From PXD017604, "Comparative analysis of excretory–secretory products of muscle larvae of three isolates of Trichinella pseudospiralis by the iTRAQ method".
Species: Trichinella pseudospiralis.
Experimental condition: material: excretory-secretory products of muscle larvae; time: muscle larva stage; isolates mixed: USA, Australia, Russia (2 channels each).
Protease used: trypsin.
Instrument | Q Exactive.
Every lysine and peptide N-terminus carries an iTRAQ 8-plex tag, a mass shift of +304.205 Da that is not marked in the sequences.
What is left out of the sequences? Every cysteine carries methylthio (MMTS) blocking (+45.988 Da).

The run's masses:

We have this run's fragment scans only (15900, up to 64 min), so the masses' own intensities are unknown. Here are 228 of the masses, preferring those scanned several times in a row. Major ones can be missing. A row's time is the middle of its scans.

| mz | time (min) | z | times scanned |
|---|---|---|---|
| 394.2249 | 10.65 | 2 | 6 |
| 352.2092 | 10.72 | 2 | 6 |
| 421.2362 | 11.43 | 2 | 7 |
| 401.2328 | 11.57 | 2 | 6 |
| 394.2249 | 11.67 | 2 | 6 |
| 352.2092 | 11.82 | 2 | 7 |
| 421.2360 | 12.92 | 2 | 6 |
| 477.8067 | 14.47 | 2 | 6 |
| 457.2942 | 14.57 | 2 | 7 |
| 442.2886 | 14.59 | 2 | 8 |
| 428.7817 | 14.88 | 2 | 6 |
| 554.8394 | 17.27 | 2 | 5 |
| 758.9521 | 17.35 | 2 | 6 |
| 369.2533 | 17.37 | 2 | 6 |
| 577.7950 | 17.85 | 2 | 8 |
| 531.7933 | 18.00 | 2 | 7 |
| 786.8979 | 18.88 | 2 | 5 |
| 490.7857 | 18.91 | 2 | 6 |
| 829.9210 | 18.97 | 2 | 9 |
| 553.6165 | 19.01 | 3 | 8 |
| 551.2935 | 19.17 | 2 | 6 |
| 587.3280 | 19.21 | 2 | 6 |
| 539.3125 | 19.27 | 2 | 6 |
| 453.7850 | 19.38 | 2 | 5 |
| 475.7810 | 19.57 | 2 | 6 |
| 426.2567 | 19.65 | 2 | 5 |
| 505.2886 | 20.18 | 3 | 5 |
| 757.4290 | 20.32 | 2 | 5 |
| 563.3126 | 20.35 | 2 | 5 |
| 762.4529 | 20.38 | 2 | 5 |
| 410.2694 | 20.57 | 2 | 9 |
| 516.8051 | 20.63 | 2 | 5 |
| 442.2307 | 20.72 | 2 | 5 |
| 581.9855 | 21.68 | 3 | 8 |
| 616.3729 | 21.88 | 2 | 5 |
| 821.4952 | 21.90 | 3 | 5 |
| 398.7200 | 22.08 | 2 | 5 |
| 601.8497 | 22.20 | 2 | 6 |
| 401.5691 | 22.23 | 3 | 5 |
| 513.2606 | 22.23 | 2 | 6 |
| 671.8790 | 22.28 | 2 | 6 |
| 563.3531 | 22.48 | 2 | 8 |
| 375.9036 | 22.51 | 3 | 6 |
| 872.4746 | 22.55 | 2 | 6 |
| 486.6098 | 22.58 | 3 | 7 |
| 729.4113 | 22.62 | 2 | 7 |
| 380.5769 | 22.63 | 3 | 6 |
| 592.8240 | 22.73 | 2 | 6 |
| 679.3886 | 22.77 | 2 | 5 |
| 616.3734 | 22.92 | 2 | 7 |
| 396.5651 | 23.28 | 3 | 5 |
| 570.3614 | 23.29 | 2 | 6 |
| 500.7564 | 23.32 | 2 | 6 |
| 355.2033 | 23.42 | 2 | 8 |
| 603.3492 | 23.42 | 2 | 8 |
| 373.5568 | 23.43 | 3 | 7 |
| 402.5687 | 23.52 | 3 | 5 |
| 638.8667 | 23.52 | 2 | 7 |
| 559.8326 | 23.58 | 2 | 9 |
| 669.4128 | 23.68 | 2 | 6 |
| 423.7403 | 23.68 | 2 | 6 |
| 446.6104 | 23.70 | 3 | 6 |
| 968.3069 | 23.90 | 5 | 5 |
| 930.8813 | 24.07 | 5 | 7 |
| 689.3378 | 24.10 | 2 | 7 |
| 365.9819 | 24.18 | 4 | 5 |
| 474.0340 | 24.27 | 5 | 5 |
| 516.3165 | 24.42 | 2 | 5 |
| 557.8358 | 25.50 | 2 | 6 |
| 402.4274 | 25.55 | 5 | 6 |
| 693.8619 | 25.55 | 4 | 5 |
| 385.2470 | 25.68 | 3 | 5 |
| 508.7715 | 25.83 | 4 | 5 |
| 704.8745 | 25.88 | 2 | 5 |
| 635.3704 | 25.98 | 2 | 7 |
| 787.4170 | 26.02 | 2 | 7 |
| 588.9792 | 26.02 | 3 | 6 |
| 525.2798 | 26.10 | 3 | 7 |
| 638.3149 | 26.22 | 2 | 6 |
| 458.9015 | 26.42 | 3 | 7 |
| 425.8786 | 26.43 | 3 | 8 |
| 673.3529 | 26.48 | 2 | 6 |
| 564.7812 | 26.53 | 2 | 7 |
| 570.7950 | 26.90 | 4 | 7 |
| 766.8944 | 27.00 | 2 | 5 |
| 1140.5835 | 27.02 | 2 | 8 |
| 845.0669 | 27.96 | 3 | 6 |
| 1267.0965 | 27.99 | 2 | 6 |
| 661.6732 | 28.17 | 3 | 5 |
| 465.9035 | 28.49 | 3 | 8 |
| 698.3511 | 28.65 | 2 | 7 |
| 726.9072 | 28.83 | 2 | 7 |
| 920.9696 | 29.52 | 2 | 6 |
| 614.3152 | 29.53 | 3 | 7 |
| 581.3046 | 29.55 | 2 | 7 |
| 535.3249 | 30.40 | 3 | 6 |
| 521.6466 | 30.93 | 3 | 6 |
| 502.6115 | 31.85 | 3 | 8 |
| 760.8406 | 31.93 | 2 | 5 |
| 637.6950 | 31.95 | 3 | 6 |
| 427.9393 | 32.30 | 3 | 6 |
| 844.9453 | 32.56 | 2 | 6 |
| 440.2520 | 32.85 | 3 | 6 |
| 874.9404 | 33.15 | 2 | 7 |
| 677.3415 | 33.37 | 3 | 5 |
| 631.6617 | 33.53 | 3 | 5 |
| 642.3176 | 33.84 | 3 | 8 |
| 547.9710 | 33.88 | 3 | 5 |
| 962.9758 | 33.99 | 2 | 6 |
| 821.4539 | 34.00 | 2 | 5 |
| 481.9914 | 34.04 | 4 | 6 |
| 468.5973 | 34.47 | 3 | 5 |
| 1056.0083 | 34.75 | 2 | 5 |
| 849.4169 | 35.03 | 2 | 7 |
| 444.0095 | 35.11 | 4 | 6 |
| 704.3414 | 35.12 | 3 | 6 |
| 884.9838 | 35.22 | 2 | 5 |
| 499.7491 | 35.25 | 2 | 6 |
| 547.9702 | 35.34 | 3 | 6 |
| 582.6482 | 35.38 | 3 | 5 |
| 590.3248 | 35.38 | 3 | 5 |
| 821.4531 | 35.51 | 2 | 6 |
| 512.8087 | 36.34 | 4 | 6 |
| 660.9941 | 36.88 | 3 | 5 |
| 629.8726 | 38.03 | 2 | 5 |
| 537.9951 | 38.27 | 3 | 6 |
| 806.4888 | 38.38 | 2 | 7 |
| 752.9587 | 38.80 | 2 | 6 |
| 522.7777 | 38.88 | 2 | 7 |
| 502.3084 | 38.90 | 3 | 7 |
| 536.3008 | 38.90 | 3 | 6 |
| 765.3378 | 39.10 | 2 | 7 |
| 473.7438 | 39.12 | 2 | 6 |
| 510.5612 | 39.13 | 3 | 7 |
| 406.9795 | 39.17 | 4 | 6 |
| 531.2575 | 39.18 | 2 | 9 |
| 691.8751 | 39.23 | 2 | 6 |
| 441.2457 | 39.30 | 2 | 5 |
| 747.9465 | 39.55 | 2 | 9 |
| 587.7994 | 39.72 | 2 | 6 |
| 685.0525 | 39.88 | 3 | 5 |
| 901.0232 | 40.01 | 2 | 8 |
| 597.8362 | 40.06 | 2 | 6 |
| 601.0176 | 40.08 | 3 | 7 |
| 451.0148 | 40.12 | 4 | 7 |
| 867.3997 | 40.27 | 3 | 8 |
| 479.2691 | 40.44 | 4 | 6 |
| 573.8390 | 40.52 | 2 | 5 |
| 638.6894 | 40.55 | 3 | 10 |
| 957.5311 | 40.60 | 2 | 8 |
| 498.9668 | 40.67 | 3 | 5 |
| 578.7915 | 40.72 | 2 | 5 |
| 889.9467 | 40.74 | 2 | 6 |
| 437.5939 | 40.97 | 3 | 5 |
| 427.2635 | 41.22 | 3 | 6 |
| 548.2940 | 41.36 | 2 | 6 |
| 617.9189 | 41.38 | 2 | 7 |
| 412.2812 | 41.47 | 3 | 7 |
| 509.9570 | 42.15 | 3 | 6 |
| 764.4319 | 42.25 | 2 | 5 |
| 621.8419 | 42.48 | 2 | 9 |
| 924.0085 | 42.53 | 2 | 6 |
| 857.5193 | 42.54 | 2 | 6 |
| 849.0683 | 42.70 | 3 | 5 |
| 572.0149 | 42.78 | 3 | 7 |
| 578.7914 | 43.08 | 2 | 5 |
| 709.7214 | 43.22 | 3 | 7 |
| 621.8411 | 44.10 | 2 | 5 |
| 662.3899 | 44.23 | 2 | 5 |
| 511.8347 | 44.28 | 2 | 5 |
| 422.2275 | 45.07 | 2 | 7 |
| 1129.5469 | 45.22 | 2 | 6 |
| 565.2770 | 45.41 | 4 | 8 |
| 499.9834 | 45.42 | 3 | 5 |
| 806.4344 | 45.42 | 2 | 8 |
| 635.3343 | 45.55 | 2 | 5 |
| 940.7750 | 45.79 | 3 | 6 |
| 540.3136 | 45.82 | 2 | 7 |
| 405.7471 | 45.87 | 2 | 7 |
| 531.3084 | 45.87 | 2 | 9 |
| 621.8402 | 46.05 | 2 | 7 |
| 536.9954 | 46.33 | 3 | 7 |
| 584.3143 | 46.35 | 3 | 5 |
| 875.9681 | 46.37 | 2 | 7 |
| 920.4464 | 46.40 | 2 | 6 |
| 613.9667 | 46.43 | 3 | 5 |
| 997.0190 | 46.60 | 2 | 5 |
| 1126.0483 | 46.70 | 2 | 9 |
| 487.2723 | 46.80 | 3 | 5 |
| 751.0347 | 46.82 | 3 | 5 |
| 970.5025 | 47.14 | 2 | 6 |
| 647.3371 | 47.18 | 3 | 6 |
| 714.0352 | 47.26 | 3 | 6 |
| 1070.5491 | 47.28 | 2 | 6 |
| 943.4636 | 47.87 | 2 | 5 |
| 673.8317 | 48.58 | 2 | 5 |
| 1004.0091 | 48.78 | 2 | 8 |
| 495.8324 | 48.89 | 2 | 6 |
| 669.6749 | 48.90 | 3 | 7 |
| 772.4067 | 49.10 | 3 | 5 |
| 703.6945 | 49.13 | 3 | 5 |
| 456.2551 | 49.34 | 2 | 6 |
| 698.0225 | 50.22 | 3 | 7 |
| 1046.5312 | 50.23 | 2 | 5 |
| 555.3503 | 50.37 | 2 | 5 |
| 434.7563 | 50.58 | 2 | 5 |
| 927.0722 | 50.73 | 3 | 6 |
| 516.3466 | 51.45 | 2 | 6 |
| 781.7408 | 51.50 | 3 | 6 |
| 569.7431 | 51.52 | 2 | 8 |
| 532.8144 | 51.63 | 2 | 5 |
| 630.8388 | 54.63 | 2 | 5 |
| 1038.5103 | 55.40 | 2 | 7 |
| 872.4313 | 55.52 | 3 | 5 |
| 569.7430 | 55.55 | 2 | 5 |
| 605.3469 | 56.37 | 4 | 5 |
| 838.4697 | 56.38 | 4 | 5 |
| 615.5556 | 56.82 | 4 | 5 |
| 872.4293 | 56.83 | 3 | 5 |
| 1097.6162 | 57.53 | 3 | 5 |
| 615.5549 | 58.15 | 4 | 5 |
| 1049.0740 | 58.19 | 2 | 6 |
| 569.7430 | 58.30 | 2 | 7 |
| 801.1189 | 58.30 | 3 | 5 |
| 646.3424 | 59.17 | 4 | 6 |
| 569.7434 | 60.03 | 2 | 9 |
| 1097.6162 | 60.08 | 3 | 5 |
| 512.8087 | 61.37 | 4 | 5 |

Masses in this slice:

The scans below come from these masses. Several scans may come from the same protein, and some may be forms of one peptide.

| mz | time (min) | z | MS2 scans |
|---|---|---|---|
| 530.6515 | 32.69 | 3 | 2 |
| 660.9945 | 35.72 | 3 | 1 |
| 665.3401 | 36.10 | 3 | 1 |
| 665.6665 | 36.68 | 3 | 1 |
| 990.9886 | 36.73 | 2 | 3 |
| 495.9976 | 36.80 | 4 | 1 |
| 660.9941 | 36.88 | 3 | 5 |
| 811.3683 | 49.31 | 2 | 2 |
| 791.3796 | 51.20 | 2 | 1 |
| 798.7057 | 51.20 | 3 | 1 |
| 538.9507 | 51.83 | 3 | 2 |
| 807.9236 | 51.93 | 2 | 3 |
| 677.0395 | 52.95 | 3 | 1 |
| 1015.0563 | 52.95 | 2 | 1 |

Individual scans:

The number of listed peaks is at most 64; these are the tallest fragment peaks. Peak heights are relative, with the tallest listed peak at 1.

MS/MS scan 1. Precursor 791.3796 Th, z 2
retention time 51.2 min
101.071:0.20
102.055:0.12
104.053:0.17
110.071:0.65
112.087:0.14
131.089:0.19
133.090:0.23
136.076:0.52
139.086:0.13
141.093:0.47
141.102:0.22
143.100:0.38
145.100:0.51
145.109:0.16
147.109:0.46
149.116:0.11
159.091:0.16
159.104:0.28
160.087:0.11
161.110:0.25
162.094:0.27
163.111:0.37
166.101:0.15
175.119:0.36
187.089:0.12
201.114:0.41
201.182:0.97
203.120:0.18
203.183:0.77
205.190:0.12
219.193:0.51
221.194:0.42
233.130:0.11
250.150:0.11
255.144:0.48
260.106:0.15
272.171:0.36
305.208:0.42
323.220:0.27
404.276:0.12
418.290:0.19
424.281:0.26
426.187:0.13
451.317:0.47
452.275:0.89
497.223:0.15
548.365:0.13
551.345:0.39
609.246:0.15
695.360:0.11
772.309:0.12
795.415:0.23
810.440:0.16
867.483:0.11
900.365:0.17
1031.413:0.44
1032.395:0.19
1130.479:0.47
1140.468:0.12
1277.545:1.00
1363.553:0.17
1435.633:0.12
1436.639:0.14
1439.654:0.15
Peptide: FVMQYTSCPR
Conf.: 0.99
Protein: Peptidase S1 domain-containing protein (T4E_3930, A0A0V0YLJ7)
Peak labels:
* 101.07 = imm. Q
* 104.05 = imm. M
* 112.09 = imm. R-NH3
* 136.08 = imm. Y
* 175.12 = y1
* 255.14 = y2-NH3
* 272.17 = y2
* 424.28 = a1
* 452.28 = b1
* 551.35 = b2
* 609.25 = y5
* 772.31 = y6
* 810.44 = b4
* 900.37 = y7
* 1031.41 = y8
* 1130.48 = y9

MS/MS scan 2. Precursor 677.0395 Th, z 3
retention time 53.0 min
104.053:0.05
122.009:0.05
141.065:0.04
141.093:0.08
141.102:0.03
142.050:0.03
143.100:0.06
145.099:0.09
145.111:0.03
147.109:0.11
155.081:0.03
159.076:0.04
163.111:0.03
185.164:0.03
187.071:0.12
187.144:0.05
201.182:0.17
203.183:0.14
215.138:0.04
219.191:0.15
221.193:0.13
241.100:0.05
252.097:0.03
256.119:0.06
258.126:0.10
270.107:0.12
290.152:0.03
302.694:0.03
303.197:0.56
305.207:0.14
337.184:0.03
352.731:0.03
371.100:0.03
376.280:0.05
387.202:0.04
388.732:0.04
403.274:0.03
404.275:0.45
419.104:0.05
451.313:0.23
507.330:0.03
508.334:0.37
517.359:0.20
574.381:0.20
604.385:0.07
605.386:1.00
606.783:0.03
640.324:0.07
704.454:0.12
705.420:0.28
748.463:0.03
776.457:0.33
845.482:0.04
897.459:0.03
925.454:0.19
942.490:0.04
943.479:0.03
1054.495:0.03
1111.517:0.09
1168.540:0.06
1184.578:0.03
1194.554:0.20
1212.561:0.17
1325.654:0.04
Peptide: VLGMACQ(deam)GTIVPGK
Conf.: 0.99
Protein: Peptidase S1 domain-containing protein (T4E_3930, A0A0V0YLJ7)
Peak labels:
* 104.05 = imm. M
* 141.07 = int. GT-H2O
* 155.08 = int. PG
* 159.08 = int. GT
* 187.07 = int. Q(deam)G
* 187.14 = int. TI-CO
* 215.14 = int. TI
* 303.20 = y3²⁺
* 305.21 = whole tag
* 352.73 = y4²⁺
* 376.28 = a1
* 404.28 = b1
* 451.31 = y1
* 508.33 = y2
* 517.36 = b2
* 574.38 = b3
* 605.39 = y3
* 704.45 = y4
* 705.42 = b4
* 748.46 = a5
* 776.46 = b5
* 897.46 = a6
* 925.45 = b6
* 1054.50 = b7
* 1111.52 = b8
* 1194.55 = b9-H2O
* 1212.56 = b9
* 1325.65 = b10

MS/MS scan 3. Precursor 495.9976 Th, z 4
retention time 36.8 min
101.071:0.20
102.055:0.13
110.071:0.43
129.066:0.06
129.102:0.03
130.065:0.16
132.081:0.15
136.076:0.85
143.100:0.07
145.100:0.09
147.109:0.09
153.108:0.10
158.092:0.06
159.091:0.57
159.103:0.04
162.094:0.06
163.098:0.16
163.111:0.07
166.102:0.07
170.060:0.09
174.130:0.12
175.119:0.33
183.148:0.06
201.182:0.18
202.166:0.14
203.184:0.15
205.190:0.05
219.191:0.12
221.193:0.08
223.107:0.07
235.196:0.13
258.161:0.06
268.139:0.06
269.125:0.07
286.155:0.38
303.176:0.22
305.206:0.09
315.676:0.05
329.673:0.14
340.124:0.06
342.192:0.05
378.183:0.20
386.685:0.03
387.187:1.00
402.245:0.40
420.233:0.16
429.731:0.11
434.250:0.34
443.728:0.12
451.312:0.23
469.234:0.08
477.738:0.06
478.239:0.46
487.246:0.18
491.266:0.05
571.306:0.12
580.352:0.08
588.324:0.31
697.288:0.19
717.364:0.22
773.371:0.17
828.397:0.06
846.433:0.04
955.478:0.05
Peptide: Q(deam)HSDISYQEWVQR
Conf.: 0.99
Protein: a variant or close relative of Peptidase S1 domain-containing protein (T4E_3930, A0A0V0YLJ7)
Peak labels:
* 101.07 = imm. Q
* 102.06 = imm. E
* 110.07 = imm. H
* 136.08 = imm. Y
* 158.09 = y1-NH3
* 159.09 = imm. W
* 175.12 = y1
* 286.16 = b2²⁺
* 303.18 = y2
* 329.67 = b3²⁺
* 340.12 = int. HSD
* 378.18 = b4-H2O²⁺
* 387.19 = b4²⁺
* 402.25 = y3
* 434.25 = b1
* 443.73 = b5²⁺
* 478.24 = b6-H2O²⁺
* 487.25 = b6²⁺
* 571.31 = b2
* 588.32 = y4
* 717.36 = y5
* 773.37 = b4
* 828.40 = y6-NH3
* 955.48 = b6-H2O

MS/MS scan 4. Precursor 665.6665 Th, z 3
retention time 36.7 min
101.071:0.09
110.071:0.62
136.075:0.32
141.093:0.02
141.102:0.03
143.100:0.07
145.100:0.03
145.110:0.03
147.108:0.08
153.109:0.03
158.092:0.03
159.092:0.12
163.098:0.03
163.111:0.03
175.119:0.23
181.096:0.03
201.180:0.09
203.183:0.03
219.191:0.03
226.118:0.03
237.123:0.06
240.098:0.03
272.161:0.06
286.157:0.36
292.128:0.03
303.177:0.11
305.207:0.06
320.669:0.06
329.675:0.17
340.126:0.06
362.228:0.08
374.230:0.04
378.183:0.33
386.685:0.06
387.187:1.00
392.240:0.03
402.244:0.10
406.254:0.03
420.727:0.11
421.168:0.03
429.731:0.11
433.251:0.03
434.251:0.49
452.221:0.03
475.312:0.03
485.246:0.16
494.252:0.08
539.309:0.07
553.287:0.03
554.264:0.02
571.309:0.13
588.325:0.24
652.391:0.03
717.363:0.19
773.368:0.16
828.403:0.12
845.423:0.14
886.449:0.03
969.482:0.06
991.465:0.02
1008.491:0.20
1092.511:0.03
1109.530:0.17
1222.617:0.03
Peptide: Q(deam)HSDITYQEWVQR
Conf.: 0.99
Protein: a variant or close relative of Peptidase S1 domain-containing protein (T4E_3930, A0A0V0YLJ7)
Peak labels:
* 101.07 = imm. Q
* 110.07 = imm. H
* 136.08 = imm. Y
* 158.09 = y1-NH3
* 159.09 = imm. W
* 175.12 = y1
* 286.16 = b2²⁺
* 292.13 = int. YQ
* 303.18 = y2
* 320.67 = b3-H2O²⁺
* 329.68 = b3²⁺
* 340.13 = int. HSD
* 378.18 = b4-H2O²⁺
* 387.19 = b4²⁺
* 402.24 = y3
* 406.25 = a1
* 421.17 = int. YQE
* 434.25 = b1
* 485.25 = b6-H2O²⁺
* 494.25 = b6²⁺
* 571.31 = b2
* 588.33 = y4
* 717.36 = y5
* 773.37 = b4
* 828.40 = y6-NH3
* 845.42 = y6
* 886.45 = b5
* 969.48 = b6-H2O
* 991.47 = y7-NH3
* 1008.49 = y7
* 1092.51 = y8-NH3
* 1109.53 = y8
* 1222.62 = y9

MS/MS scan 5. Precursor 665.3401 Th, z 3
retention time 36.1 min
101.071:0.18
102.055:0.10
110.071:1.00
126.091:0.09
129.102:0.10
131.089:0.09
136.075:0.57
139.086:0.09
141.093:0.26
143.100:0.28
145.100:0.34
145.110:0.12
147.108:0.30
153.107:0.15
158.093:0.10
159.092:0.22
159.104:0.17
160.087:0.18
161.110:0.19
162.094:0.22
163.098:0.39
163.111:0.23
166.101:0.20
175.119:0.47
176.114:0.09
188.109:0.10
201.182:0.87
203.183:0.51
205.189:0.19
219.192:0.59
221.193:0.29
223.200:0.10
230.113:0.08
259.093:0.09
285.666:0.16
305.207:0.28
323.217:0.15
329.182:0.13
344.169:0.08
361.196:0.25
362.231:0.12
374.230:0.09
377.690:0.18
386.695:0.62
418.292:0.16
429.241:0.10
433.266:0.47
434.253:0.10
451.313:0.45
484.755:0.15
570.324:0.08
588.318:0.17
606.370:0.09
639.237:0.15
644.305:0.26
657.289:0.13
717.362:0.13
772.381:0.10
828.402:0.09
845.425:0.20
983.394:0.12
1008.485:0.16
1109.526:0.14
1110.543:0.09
Relative to scan 4, this peptide measures about 0.98 Da lighter. Recurring here: scan 4's y1, y4, y5, y6, y7 and y8. Moved by the same mass, divided by the ion's charge: scan 4's b1 to 433.27, b2 to 570.32, b2²⁺ to 285.67, b3²⁺ to 329.18, b4 to 772.38.
Peptide: QHSDITYQEWVQR
Conf.: 0.99
Protein: a variant or close relative of Peptidase S1 domain-containing protein (T4E_3930, A0A0V0YLJ7)
Peak labels:
* 101.07 = imm. Q
* 102.06 = imm. E
* 110.07 = imm. H
* 136.08 = imm. Y
* 158.09 = y1-NH3
* 159.09 = imm. W
* 175.12 = y1
* 285.67 = b2²⁺
* 305.21 = whole tag
* 329.18 = b3²⁺
* 377.69 = b4-H2O²⁺
* 386.70 = b4²⁺
* 433.27 = b1
* 484.76 = b6-H2O²⁺
* 570.32 = b2
* 588.32 = y4
* 717.36 = y5
* 772.38 = b4
* 828.40 = y6-NH3
* 845.43 = y6
* 1008.49 = y7
* 1109.53 = y8

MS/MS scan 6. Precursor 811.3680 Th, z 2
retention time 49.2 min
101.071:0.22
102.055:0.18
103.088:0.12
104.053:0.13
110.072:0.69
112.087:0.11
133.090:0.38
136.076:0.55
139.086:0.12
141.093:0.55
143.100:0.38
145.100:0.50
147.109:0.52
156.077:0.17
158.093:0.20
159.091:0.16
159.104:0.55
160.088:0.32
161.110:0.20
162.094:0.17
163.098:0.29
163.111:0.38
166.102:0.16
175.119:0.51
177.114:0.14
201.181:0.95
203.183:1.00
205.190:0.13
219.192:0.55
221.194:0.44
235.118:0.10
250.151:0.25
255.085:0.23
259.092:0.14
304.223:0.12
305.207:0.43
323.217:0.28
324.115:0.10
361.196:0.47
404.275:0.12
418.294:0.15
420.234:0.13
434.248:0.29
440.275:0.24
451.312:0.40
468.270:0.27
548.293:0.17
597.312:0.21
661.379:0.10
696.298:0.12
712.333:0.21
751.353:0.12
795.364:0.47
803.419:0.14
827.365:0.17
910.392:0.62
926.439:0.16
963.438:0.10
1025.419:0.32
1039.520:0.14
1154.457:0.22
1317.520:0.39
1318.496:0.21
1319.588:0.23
Peptide: YEN(deam)DVLMQCR
Conf.: 0.99
Protein: Peptidase S1 domain-containing protein (T4E_3930, A0A0V0YLJ7)
Peak labels:
* 101.07 = imm. Q
* 102.06 = imm. E
* 104.05 = imm. M
* 112.09 = imm. R-NH3
* 136.08 = imm. Y
* 158.09 = y1-NH3
* 175.12 = y1
* 324.12 = y2
* 440.28 = a1
* 468.27 = b1
* 597.31 = b2
* 696.30 = y5
* 712.33 = b3
* 795.36 = y6
* 827.37 = b4
* 910.39 = y7
* 926.44 = b5
* 1025.42 = y8
* 1039.52 = b6
* 1154.46 = y9

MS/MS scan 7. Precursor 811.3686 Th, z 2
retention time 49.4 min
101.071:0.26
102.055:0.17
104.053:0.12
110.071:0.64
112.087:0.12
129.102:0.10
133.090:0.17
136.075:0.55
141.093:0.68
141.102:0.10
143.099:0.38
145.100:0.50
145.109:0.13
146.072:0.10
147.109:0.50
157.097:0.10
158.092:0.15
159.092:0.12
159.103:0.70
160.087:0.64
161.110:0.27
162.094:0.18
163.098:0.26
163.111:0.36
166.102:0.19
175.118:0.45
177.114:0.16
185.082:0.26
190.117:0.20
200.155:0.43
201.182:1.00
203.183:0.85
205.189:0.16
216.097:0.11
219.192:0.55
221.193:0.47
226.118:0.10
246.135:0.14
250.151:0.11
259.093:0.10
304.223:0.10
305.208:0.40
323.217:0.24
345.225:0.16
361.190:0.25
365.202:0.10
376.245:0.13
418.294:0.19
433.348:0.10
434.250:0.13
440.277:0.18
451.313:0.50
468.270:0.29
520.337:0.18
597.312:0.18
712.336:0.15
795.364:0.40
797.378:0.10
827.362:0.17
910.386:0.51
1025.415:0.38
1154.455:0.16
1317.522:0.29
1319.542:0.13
Same precursor as scan 6 and at about the same time. Recurring here: that scan's b2, b3, b4, y1, y6, y7, y8 and y9.
Peptide: YEN(deam)DVLMQCR
Conf.: 0.99
Protein: Peptidase S1 domain-containing protein (T4E_3930, A0A0V0YLJ7)
Peak labels:
* 101.07 = imm. Q
* 102.06 = imm. E
* 104.05 = imm. M
* 112.09 = imm. R-NH3
* 136.08 = imm. Y
* 158.09 = y1-NH3
* 175.12 = y1
* 305.21 = whole tag
* 440.28 = a1
* 468.27 = b1
* 597.31 = b2
* 712.34 = b3
* 795.36 = y6
* 827.36 = b4
* 910.39 = y7
* 1025.42 = y8
* 1154.46 = y9

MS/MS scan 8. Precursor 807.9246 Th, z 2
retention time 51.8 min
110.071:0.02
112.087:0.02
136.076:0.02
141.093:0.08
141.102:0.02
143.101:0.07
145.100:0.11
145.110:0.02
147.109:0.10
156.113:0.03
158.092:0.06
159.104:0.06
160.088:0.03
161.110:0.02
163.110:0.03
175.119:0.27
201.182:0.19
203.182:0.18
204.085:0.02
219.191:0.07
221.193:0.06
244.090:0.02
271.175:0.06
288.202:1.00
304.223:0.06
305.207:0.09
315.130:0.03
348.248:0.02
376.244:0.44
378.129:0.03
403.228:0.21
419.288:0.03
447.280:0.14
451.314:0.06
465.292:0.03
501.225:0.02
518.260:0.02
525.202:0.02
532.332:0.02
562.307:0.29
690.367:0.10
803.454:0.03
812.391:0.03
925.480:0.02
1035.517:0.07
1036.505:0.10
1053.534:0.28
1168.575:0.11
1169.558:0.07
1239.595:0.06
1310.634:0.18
Peptide: AAN(deam)QIFFDDLR
Conf.: 0.99
Protein: Peptidase S1 domain-containing protein (T4E_3930, A0A0V0YLJ7)
Peak labels:
* 112.09 = imm. R-NH3
* 158.09 = y1-NH3
* 175.12 = y1
* 244.09 = int. N(deam)Q
* 271.18 = y2-NH3
* 288.20 = y2
* 315.13 = int. AN(deam)Q
* 348.25 = a1
* 376.24 = b1
* 378.13 = int. FDD
* 403.23 = y3
* 419.29 = a2
* 447.28 = b2
* 501.23 = y4-NH3
* 518.26 = y4
* 562.31 = b3
* 690.37 = b4
* 803.45 = b5
* 812.39 = y6
* 925.48 = y7
* 1035.52 = y8-H2O
* 1036.51 = y8-NH3
* 1053.53 = y8
* 1168.58 = y9
* 1239.60 = y10
* 1310.63 = b9-NH3

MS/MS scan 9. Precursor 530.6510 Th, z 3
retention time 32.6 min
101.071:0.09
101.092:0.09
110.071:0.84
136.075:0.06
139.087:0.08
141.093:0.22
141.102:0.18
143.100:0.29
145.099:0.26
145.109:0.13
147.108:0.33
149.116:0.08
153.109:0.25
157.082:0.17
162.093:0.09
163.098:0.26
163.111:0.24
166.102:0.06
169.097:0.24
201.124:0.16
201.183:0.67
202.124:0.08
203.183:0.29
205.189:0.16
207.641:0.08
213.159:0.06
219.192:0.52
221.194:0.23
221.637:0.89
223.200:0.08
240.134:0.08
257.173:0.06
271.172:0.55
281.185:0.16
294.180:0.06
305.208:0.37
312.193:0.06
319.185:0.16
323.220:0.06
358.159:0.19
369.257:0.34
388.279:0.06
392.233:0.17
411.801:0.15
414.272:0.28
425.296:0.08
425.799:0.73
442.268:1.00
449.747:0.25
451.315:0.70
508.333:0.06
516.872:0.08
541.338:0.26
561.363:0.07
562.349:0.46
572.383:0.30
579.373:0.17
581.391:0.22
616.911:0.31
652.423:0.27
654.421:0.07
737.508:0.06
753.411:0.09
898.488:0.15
Peptide: HVLEDIQK
Conf.: 0.99
Protein: Ubiquitin-conjugating enzyme E2 variant 1 (UBE2V1, A0A0V0XQT5)
Peak labels:
* 101.07 = imm. Q
* 110.07 = imm. H
* 221.64 = b1²⁺
* 271.17 = b2²⁺
* 305.21 = whole tag
* 358.16 = int. LED
* 392.23 = b4²⁺
* 414.27 = a1
* 442.27 = b1
* 449.75 = b5²⁺
* 451.32 = y1
* 541.34 = b2
* 561.36 = y2-H2O
* 562.35 = y2-NH3
* 579.37 = y2
* 654.42 = b3
* 898.49 = b5

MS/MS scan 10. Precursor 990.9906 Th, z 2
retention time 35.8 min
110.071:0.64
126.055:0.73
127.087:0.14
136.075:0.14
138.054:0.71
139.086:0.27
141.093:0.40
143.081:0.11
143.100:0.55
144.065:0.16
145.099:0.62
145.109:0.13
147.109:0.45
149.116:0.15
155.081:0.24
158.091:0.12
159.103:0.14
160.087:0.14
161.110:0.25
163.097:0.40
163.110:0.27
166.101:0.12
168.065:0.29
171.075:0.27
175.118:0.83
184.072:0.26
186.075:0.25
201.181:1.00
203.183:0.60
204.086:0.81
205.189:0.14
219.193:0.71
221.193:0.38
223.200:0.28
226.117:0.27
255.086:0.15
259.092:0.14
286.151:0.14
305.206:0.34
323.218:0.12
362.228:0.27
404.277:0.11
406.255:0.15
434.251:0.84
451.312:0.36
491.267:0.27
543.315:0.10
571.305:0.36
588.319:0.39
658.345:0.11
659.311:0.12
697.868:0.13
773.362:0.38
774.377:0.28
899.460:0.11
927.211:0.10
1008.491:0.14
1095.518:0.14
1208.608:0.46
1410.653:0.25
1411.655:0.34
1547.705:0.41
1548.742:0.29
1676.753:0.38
The same neutral mass as scan 3, at another charge. Recurring here: that scan's b1, b2, b4, y1 and y4.
Peptide: Q(deam)HSDISYQEWVQR
Conf.: 0.99
Protein: a variant or close relative of Peptidase S1 domain-containing protein (T4E_3930, A0A0V0YLJ7)
Peak labels:
* 110.07 = imm. H
* 136.08 = imm. Y
* 158.09 = y1-NH3
* 175.12 = y1
* 286.15 = y2-NH3
* 406.26 = a1
* 434.25 = b1
* 543.32 = a2
* 571.31 = b2
* 588.32 = y4
* 658.35 = b3
* 773.36 = b4
* 774.38 = y12²⁺
* 1008.49 = y7
* 1095.52 = y8
* 1208.61 = y9
* 1410.65 = y11
* 1411.66 = y11+i
* 1547.71 = y12

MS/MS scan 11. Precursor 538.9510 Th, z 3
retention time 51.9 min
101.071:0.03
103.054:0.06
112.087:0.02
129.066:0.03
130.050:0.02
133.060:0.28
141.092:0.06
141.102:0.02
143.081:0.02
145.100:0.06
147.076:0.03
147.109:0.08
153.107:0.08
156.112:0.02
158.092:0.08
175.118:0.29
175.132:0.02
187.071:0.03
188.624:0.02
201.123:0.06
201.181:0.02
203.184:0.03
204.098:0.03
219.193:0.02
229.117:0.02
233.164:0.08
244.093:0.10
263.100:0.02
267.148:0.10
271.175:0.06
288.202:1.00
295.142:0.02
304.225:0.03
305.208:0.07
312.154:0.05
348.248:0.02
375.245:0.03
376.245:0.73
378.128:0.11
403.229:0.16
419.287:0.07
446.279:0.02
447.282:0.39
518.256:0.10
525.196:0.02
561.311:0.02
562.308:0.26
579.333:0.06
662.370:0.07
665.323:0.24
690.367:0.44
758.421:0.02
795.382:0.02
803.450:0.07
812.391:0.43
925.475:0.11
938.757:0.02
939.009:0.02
Same neutral mass as scan 8, in a different charge state and at about the same time. Shared peaks include scan 8's b4, b5, y1, y2, y3, y4, y6 and y7.
Peptide: AAN(deam)QIFFDDLR
Conf.: 0.99
Protein: Peptidase S1 domain-containing protein (T4E_3930, A0A0V0YLJ7)
Peak labels:
* 101.07 = imm. Q
* 112.09 = imm. R-NH3
* 158.09 = y1-NH3
* 175.12 = y1
* 187.07 = int. AN(deam)
* 201.12 = int. DL-CO
* 229.12 = int. DL
* 244.09 = int. N(deam)Q
* 263.10 = int. FD
* 267.15 = int. FF-CO
* 271.18 = y2-NH3
* 288.20 = y2
* 295.14 = int. FF
* 376.25 = b1
* 378.13 = int. FDD
* 403.23 = y3
* 419.29 = a2
* 447.28 = b2
* 518.26 = y4
* 525.20 = int. FFDD
* 562.31 = b3
* 665.32 = y5
* 690.37 = b4
* 803.45 = b5
* 812.39 = y6
* 925.48 = y7

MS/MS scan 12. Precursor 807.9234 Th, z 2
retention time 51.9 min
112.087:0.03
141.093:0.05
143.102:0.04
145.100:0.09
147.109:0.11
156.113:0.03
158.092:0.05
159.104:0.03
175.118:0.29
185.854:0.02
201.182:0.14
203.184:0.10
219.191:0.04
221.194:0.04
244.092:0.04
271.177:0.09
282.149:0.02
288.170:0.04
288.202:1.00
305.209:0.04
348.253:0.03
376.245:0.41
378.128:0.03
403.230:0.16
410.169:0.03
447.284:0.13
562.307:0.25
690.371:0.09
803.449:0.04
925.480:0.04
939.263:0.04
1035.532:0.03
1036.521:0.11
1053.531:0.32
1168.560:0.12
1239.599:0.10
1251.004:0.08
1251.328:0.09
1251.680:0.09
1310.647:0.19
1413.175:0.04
Same neutral mass as scan 11, at another charge and at about the same time. Shared peaks include scan 11's b2, b3, b4, b5, y1, y2, y3 and y7.
Peptide: AAN(deam)QIFFDDLR
Conf.: 0.99
Protein: Peptidase S1 domain-containing protein (T4E_3930, A0A0V0YLJ7)
Peak labels:
* 112.09 = imm. R-NH3
* 158.09 = y1-NH3
* 175.12 = y1
* 244.09 = int. N(deam)Q
* 271.18 = y2-NH3
* 288.20 = y2
* 305.21 = whole tag
* 348.25 = a1
* 376.25 = b1
* 378.13 = int. FDD
* 403.23 = y3
* 410.17 = int. FFD
* 447.28 = b2
* 562.31 = b3
* 690.37 = b4
* 803.45 = b5
* 925.48 = y7
* 1035.53 = y8-H2O
* 1053.53 = y8
* 1168.56 = y9
* 1239.60 = y10

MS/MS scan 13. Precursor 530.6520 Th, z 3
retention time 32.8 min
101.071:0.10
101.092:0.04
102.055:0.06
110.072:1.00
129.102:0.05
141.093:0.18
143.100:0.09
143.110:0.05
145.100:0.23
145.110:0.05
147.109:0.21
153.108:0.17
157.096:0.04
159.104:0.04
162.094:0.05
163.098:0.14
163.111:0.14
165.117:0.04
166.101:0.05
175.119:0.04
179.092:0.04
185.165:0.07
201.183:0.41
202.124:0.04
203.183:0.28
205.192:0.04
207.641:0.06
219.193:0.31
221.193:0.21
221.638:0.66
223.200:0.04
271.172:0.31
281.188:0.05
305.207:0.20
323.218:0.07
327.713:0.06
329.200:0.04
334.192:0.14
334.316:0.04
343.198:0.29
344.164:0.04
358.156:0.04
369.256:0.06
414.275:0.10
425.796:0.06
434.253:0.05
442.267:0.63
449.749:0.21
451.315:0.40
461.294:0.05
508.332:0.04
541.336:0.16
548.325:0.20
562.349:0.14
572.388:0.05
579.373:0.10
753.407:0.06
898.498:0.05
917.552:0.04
The same precursor as scan 9 and at about the same time. The peaks in common include that scan's b1, b1²⁺, b2, b2²⁺, b5²⁺, y1 and y2.
Peptide: HVLEDIQK
Conf.: 0.98
Protein: Ubiquitin-conjugating enzyme E2 variant 1 (UBE2V1, A0A0V0XQT5)
Peak labels:
* 101.07 = imm. Q
* 102.06 = imm. E
* 110.07 = imm. H
* 221.64 = b1²⁺
* 271.17 = b2²⁺
* 327.71 = b3²⁺
* 358.16 = int. LED
* 414.28 = a1
* 442.27 = b1
* 449.75 = b5²⁺
* 451.32 = y1
* 541.34 = b2
* 562.35 = y2-NH3
* 579.37 = y2

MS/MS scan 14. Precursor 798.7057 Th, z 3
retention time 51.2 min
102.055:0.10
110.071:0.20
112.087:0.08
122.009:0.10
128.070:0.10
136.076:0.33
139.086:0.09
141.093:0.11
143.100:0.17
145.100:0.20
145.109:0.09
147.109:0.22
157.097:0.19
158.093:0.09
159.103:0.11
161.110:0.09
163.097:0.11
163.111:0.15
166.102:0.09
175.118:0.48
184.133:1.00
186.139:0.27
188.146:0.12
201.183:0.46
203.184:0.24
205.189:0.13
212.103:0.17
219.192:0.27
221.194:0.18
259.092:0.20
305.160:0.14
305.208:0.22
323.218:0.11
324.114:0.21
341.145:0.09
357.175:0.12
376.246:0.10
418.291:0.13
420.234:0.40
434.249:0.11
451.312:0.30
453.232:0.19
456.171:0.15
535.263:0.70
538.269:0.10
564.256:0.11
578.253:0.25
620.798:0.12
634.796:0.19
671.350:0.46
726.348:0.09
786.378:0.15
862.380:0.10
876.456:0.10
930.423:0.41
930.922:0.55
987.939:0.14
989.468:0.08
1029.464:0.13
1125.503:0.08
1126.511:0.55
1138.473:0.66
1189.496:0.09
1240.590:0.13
Peptide: DDVRDTCIPNEDTTFFR
Conf.: 0.99
Protein: Peptidase S1 domain-containing protein (T4E_3930, A0A0V0YLJ7)
Peak labels:
* 102.06 = imm. E
* 112.09 = imm. R-NH3
* 158.09 = y1-NH3
* 175.12 = y1
* 305.16 = y2-NH3
* 341.15 = int. PNE
* 420.23 = b1
* 453.23 = b5²⁺
* 456.17 = int. PNED
* 535.26 = b2
* 578.25 = b7²⁺
* 634.80 = b8²⁺
* 671.35 = y5
* 786.38 = y6
* 862.38 = b12²⁺
* 930.42 = y15²⁺
* 930.92 = y15²⁺+i
* 987.94 = y16²⁺
* 989.47 = b6-NH3
* 1029.46 = y8
* 1126.51 = y9
* 1138.47 = b7-NH3

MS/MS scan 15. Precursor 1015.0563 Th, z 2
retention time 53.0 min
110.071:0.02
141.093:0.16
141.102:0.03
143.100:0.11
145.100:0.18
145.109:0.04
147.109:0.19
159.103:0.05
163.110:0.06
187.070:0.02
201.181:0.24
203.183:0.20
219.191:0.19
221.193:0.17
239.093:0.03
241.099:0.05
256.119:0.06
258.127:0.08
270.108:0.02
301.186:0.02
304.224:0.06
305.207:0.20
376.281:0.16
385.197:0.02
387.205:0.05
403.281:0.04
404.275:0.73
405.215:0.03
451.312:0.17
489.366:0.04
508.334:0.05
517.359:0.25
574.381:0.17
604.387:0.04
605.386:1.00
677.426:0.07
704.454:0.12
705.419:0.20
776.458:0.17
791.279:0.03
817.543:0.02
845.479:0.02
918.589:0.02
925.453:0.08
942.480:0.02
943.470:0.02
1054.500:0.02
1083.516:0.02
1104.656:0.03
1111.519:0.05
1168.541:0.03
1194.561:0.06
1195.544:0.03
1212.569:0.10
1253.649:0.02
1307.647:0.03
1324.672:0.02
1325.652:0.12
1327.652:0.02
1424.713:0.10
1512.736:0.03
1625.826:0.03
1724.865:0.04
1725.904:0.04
The same neutral mass as scan 2, at another charge and at about the same time. Shared peaks include scan 2's b7, b8, b9, b10, y1, y2, y3 and y4.
Peptide: VLGMACQ(deam)GTIVPGK
Conf.: 0.99
Protein: Peptidase S1 domain-containing protein (T4E_3930, A0A0V0YLJ7)
Peak labels:
* 187.07 = int. Q(deam)G
* 376.28 = a1
* 404.28 = b1
* 451.31 = y1
* 489.37 = a2
* 508.33 = y2
* 517.36 = b2
* 574.38 = b3
* 605.39 = y3
* 677.43 = a4
* 704.45 = y4
* 705.42 = b4
* 776.46 = b5
* 817.54 = y5
* 918.59 = y6
* 925.45 = b6
* 1054.50 = b7
* 1083.52 = a8
* 1104.66 = y8
* 1111.52 = b8
* 1194.56 = b9-H2O
* 1195.54 = b9-NH3
* 1212.57 = b9
* 1253.65 = y9
* 1307.65 = b10-H2O
* 1324.67 = y10
* 1325.65 = b10
* 1424.71 = b11
* 1512.74 = y12
* 1625.83 = y13

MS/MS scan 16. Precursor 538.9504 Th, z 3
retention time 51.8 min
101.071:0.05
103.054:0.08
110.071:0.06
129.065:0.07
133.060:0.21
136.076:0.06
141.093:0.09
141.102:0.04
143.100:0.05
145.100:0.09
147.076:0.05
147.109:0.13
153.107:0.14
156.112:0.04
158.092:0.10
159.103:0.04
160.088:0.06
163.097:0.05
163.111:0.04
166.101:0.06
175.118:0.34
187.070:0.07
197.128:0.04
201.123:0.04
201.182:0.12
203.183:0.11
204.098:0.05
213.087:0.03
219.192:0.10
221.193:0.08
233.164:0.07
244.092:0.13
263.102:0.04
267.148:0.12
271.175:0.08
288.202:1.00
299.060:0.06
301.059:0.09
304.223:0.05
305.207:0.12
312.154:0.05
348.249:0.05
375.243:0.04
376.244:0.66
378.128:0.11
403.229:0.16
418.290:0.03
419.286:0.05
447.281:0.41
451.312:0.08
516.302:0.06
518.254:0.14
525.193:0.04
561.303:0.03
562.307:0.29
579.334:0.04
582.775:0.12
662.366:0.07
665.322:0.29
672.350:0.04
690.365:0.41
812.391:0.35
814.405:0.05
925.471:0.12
Same precursor as scan 11 and at about the same time. The peaks in common include that scan's b4, y1, y2, y3, y4, y5, y6 and y7.
Peptide: AAN(deam)QIFFDDLR
Conf.: 0.99
Protein: Peptidase S1 domain-containing protein (T4E_3930, A0A0V0YLJ7)
Peak labels:
* 101.07 = imm. Q
* 158.09 = y1-NH3
* 175.12 = y1
* 187.07 = int. AN(deam)
* 244.09 = int. N(deam)Q
* 263.10 = int. FD
* 271.18 = y2-NH3
* 288.20 = y2
* 348.25 = a1
* 376.24 = b1
* 378.13 = int. FDD
* 403.23 = y3
* 419.29 = a2
* 447.28 = b2
* 518.25 = y4
* 525.19 = int. FFDD
* 562.31 = b3
* 665.32 = y5
* 690.37 = b4
* 812.39 = y6
* 925.47 = y7

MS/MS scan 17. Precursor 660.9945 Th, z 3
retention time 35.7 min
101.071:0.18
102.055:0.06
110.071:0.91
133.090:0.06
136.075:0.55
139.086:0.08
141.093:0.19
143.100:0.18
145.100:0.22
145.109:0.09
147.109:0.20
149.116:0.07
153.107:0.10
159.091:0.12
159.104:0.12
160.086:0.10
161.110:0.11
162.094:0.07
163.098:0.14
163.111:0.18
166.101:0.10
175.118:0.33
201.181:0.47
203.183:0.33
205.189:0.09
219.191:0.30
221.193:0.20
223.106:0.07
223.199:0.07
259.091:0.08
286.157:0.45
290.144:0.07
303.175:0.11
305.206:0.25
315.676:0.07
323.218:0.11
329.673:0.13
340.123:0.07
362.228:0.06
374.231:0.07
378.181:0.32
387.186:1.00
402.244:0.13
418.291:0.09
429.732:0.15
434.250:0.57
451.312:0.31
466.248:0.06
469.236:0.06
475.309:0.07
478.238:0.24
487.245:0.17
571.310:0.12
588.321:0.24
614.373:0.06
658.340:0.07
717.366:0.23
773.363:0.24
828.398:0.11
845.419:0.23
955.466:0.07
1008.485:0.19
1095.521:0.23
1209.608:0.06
The same neutral mass as scan 3, at another charge. Recurring here: that scan's b4, b4²⁺, b6²⁺, y1, y2, y3, y4 and y5.
Peptide: Q(deam)HSDISYQEWVQR
Conf.: 0.99
Protein: a variant or close relative of Peptidase S1 domain-containing protein (T4E_3930, A0A0V0YLJ7)
Peak labels:
* 101.07 = imm. Q
* 102.06 = imm. E
* 110.07 = imm. H
* 136.08 = imm. Y
* 159.09 = imm. W
* 175.12 = y1
* 286.16 = b2²⁺
* 303.18 = y2
* 329.67 = b3²⁺
* 340.12 = int. HSD
* 378.18 = b4-H2O²⁺
* 387.19 = b4²⁺
* 402.24 = y3
* 434.25 = b1
* 478.24 = b6-H2O²⁺
* 487.25 = b6²⁺
* 571.31 = b2
* 588.32 = y4
* 658.34 = b3
* 717.37 = y5
* 773.36 = b4
* 828.40 = y6-NH3
* 845.42 = y6
* 955.47 = b6-H2O
* 1008.49 = y7
* 1095.52 = y8

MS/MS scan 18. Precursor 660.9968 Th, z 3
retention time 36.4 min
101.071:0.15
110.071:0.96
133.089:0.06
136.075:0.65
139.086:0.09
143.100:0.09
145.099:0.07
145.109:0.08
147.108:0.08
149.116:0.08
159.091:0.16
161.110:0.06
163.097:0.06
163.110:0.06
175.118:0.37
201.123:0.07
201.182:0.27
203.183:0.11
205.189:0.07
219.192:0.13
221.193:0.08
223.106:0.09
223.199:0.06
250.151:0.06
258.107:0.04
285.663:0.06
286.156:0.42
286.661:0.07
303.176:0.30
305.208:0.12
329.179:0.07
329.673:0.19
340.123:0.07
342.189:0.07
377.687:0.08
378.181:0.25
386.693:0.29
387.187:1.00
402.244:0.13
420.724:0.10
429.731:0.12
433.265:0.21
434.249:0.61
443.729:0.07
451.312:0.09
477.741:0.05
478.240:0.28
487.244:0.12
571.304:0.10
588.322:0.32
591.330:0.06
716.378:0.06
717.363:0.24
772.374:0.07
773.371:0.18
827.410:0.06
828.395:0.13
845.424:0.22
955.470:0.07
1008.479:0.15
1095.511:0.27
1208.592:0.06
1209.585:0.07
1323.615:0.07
Same neutral mass as scan 10, at another charge. Recurring here: scan 10's b1, b2, b4, y1, y4, y7, y8 and y9.
Peptide: Q(deam)HSDISYQEWVQR
Conf.: 0.99
Protein: a variant or close relative of Peptidase S1 domain-containing protein (T4E_3930, A0A0V0YLJ7)
Peak labels:
* 101.07 = imm. Q
* 110.07 = imm. H
* 136.08 = imm. Y
* 159.09 = imm. W
* 175.12 = y1
* 201.12 = int. IS
* 258.11 = int. QE
* 286.16 = b2²⁺
* 303.18 = y2
* 305.21 = whole tag
* 329.67 = b3²⁺
* 340.12 = int. HSD
* 378.18 = b4-H2O²⁺
* 387.19 = b4²⁺
* 402.24 = y3
* 434.25 = b1
* 443.73 = b5²⁺
* 478.24 = b6-H2O²⁺
* 487.24 = b6²⁺
* 571.30 = b2
* 588.32 = y4
* 717.36 = y5
* 773.37 = b4
* 827.41 = y6-H2O
* 828.40 = y6-NH3
* 845.42 = y6
* 955.47 = b6-H2O
* 1008.48 = y7
* 1095.51 = y8
* 1208.59 = y9
* 1209.59 = y9+i
* 1323.62 = y10

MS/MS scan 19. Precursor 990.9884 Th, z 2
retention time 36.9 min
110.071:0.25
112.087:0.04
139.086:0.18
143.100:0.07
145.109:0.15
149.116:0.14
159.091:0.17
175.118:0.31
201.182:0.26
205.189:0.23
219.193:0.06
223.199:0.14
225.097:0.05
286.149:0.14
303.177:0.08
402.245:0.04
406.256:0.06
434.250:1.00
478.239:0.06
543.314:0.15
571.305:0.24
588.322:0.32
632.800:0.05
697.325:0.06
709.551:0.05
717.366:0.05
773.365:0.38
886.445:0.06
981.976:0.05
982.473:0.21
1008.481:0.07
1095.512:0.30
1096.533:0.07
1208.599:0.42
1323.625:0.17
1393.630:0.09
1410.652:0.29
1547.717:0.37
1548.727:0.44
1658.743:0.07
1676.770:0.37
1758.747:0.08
The same neutral mass as scan 17, at another charge. Shared peaks include that scan's b4, y1, y2, y3, y4, y5, y7 and y8.
Peptide: Q(deam)HSDISYQEWVQR
Conf.: 0.99
Protein: a variant or close relative of Peptidase S1 domain-containing protein (T4E_3930, A0A0V0YLJ7)
Peak labels:
* 110.07 = imm. H
* 112.09 = imm. R-NH3
* 159.09 = imm. W
* 175.12 = y1
* 225.10 = int. HS
* 286.15 = y2-NH3
* 303.18 = y2
* 402.25 = y3
* 406.26 = a1
* 434.25 = b1
* 478.24 = b6-H2O²⁺
* 543.31 = a2
* 571.31 = b2
* 588.32 = y4
* 632.80 = b8²⁺
* 697.33 = b9²⁺
* 717.37 = y5
* 773.37 = b4
* 886.45 = b5
* 981.98 = precursor-H2O²⁺
* 982.47 = precursor-NH3²⁺
* 1008.48 = y7
* 1095.51 = y8
* 1208.60 = y9
* 1323.63 = y10
* 1393.63 = b9
* 1410.65 = y11
* 1547.72 = y12
* 1548.73 = y12+i

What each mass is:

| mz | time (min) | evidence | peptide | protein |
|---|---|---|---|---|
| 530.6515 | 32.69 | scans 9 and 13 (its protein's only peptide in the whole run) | HVLEDIQK | UBE2V1 (rests on one peptide) |
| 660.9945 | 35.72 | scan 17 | Q(deam)HSDISYQEWVQR | a variant or close relative of Peptidase S1 domain-containing protein (A0A0V0YLJ7) |
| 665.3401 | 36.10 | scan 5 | QHSDITYQEWVQR | a variant or close relative of Peptidase S1 domain-containing protein (A0A0V0YLJ7) |
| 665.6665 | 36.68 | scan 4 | Q(deam)HSDITYQEWVQR | a variant or close relative of Peptidase S1 domain-containing protein (A0A0V0YLJ7) |
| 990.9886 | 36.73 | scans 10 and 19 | Q(deam)HSDISYQEWVQR | a variant or close relative of Peptidase S1 domain-containing protein (A0A0V0YLJ7) |
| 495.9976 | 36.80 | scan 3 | Q(deam)HSDISYQEWVQR | a variant or close relative of Peptidase S1 domain-containing protein (A0A0V0YLJ7) |
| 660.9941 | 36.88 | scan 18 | Q(deam)HSDISYQEWVQR | a variant or close relative of Peptidase S1 domain-containing protein (A0A0V0YLJ7) |
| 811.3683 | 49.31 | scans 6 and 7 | YEN(deam)DVLMQCR | Peptidase S1 domain-containing protein (A0A0V0YLJ7) |
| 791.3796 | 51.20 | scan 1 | FVMQYTSCPR | Peptidase S1 domain-containing protein (A0A0V0YLJ7) |
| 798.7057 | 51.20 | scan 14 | DDVRDTCIPNEDTTFFR | Peptidase S1 domain-containing protein (A0A0V0YLJ7) |
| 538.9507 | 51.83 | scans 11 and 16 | AAN(deam)QIFFDDLR | Peptidase S1 domain-containing protein (A0A0V0YLJ7) |
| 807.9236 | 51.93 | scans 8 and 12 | AAN(deam)QIFFDDLR | Peptidase S1 domain-containing protein (A0A0V0YLJ7) |
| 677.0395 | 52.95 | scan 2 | VLGMACQ(deam)GTIVPGK | Peptidase S1 domain-containing protein (A0A0V0YLJ7) |
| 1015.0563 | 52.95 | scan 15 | VLGMACQ(deam)GTIVPGK | Peptidase S1 domain-containing protein (A0A0V0YLJ7) |

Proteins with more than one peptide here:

- Scans 1, 2, 3, 4, 5, 6, 7, 8, 10, 11, 12, 14, 15, 16, 17, 18 and 19: 7 peptides of Peptidase S1 domain-containing protein (T4E_3930, A0A0V0YLJ7) or of its close relatives.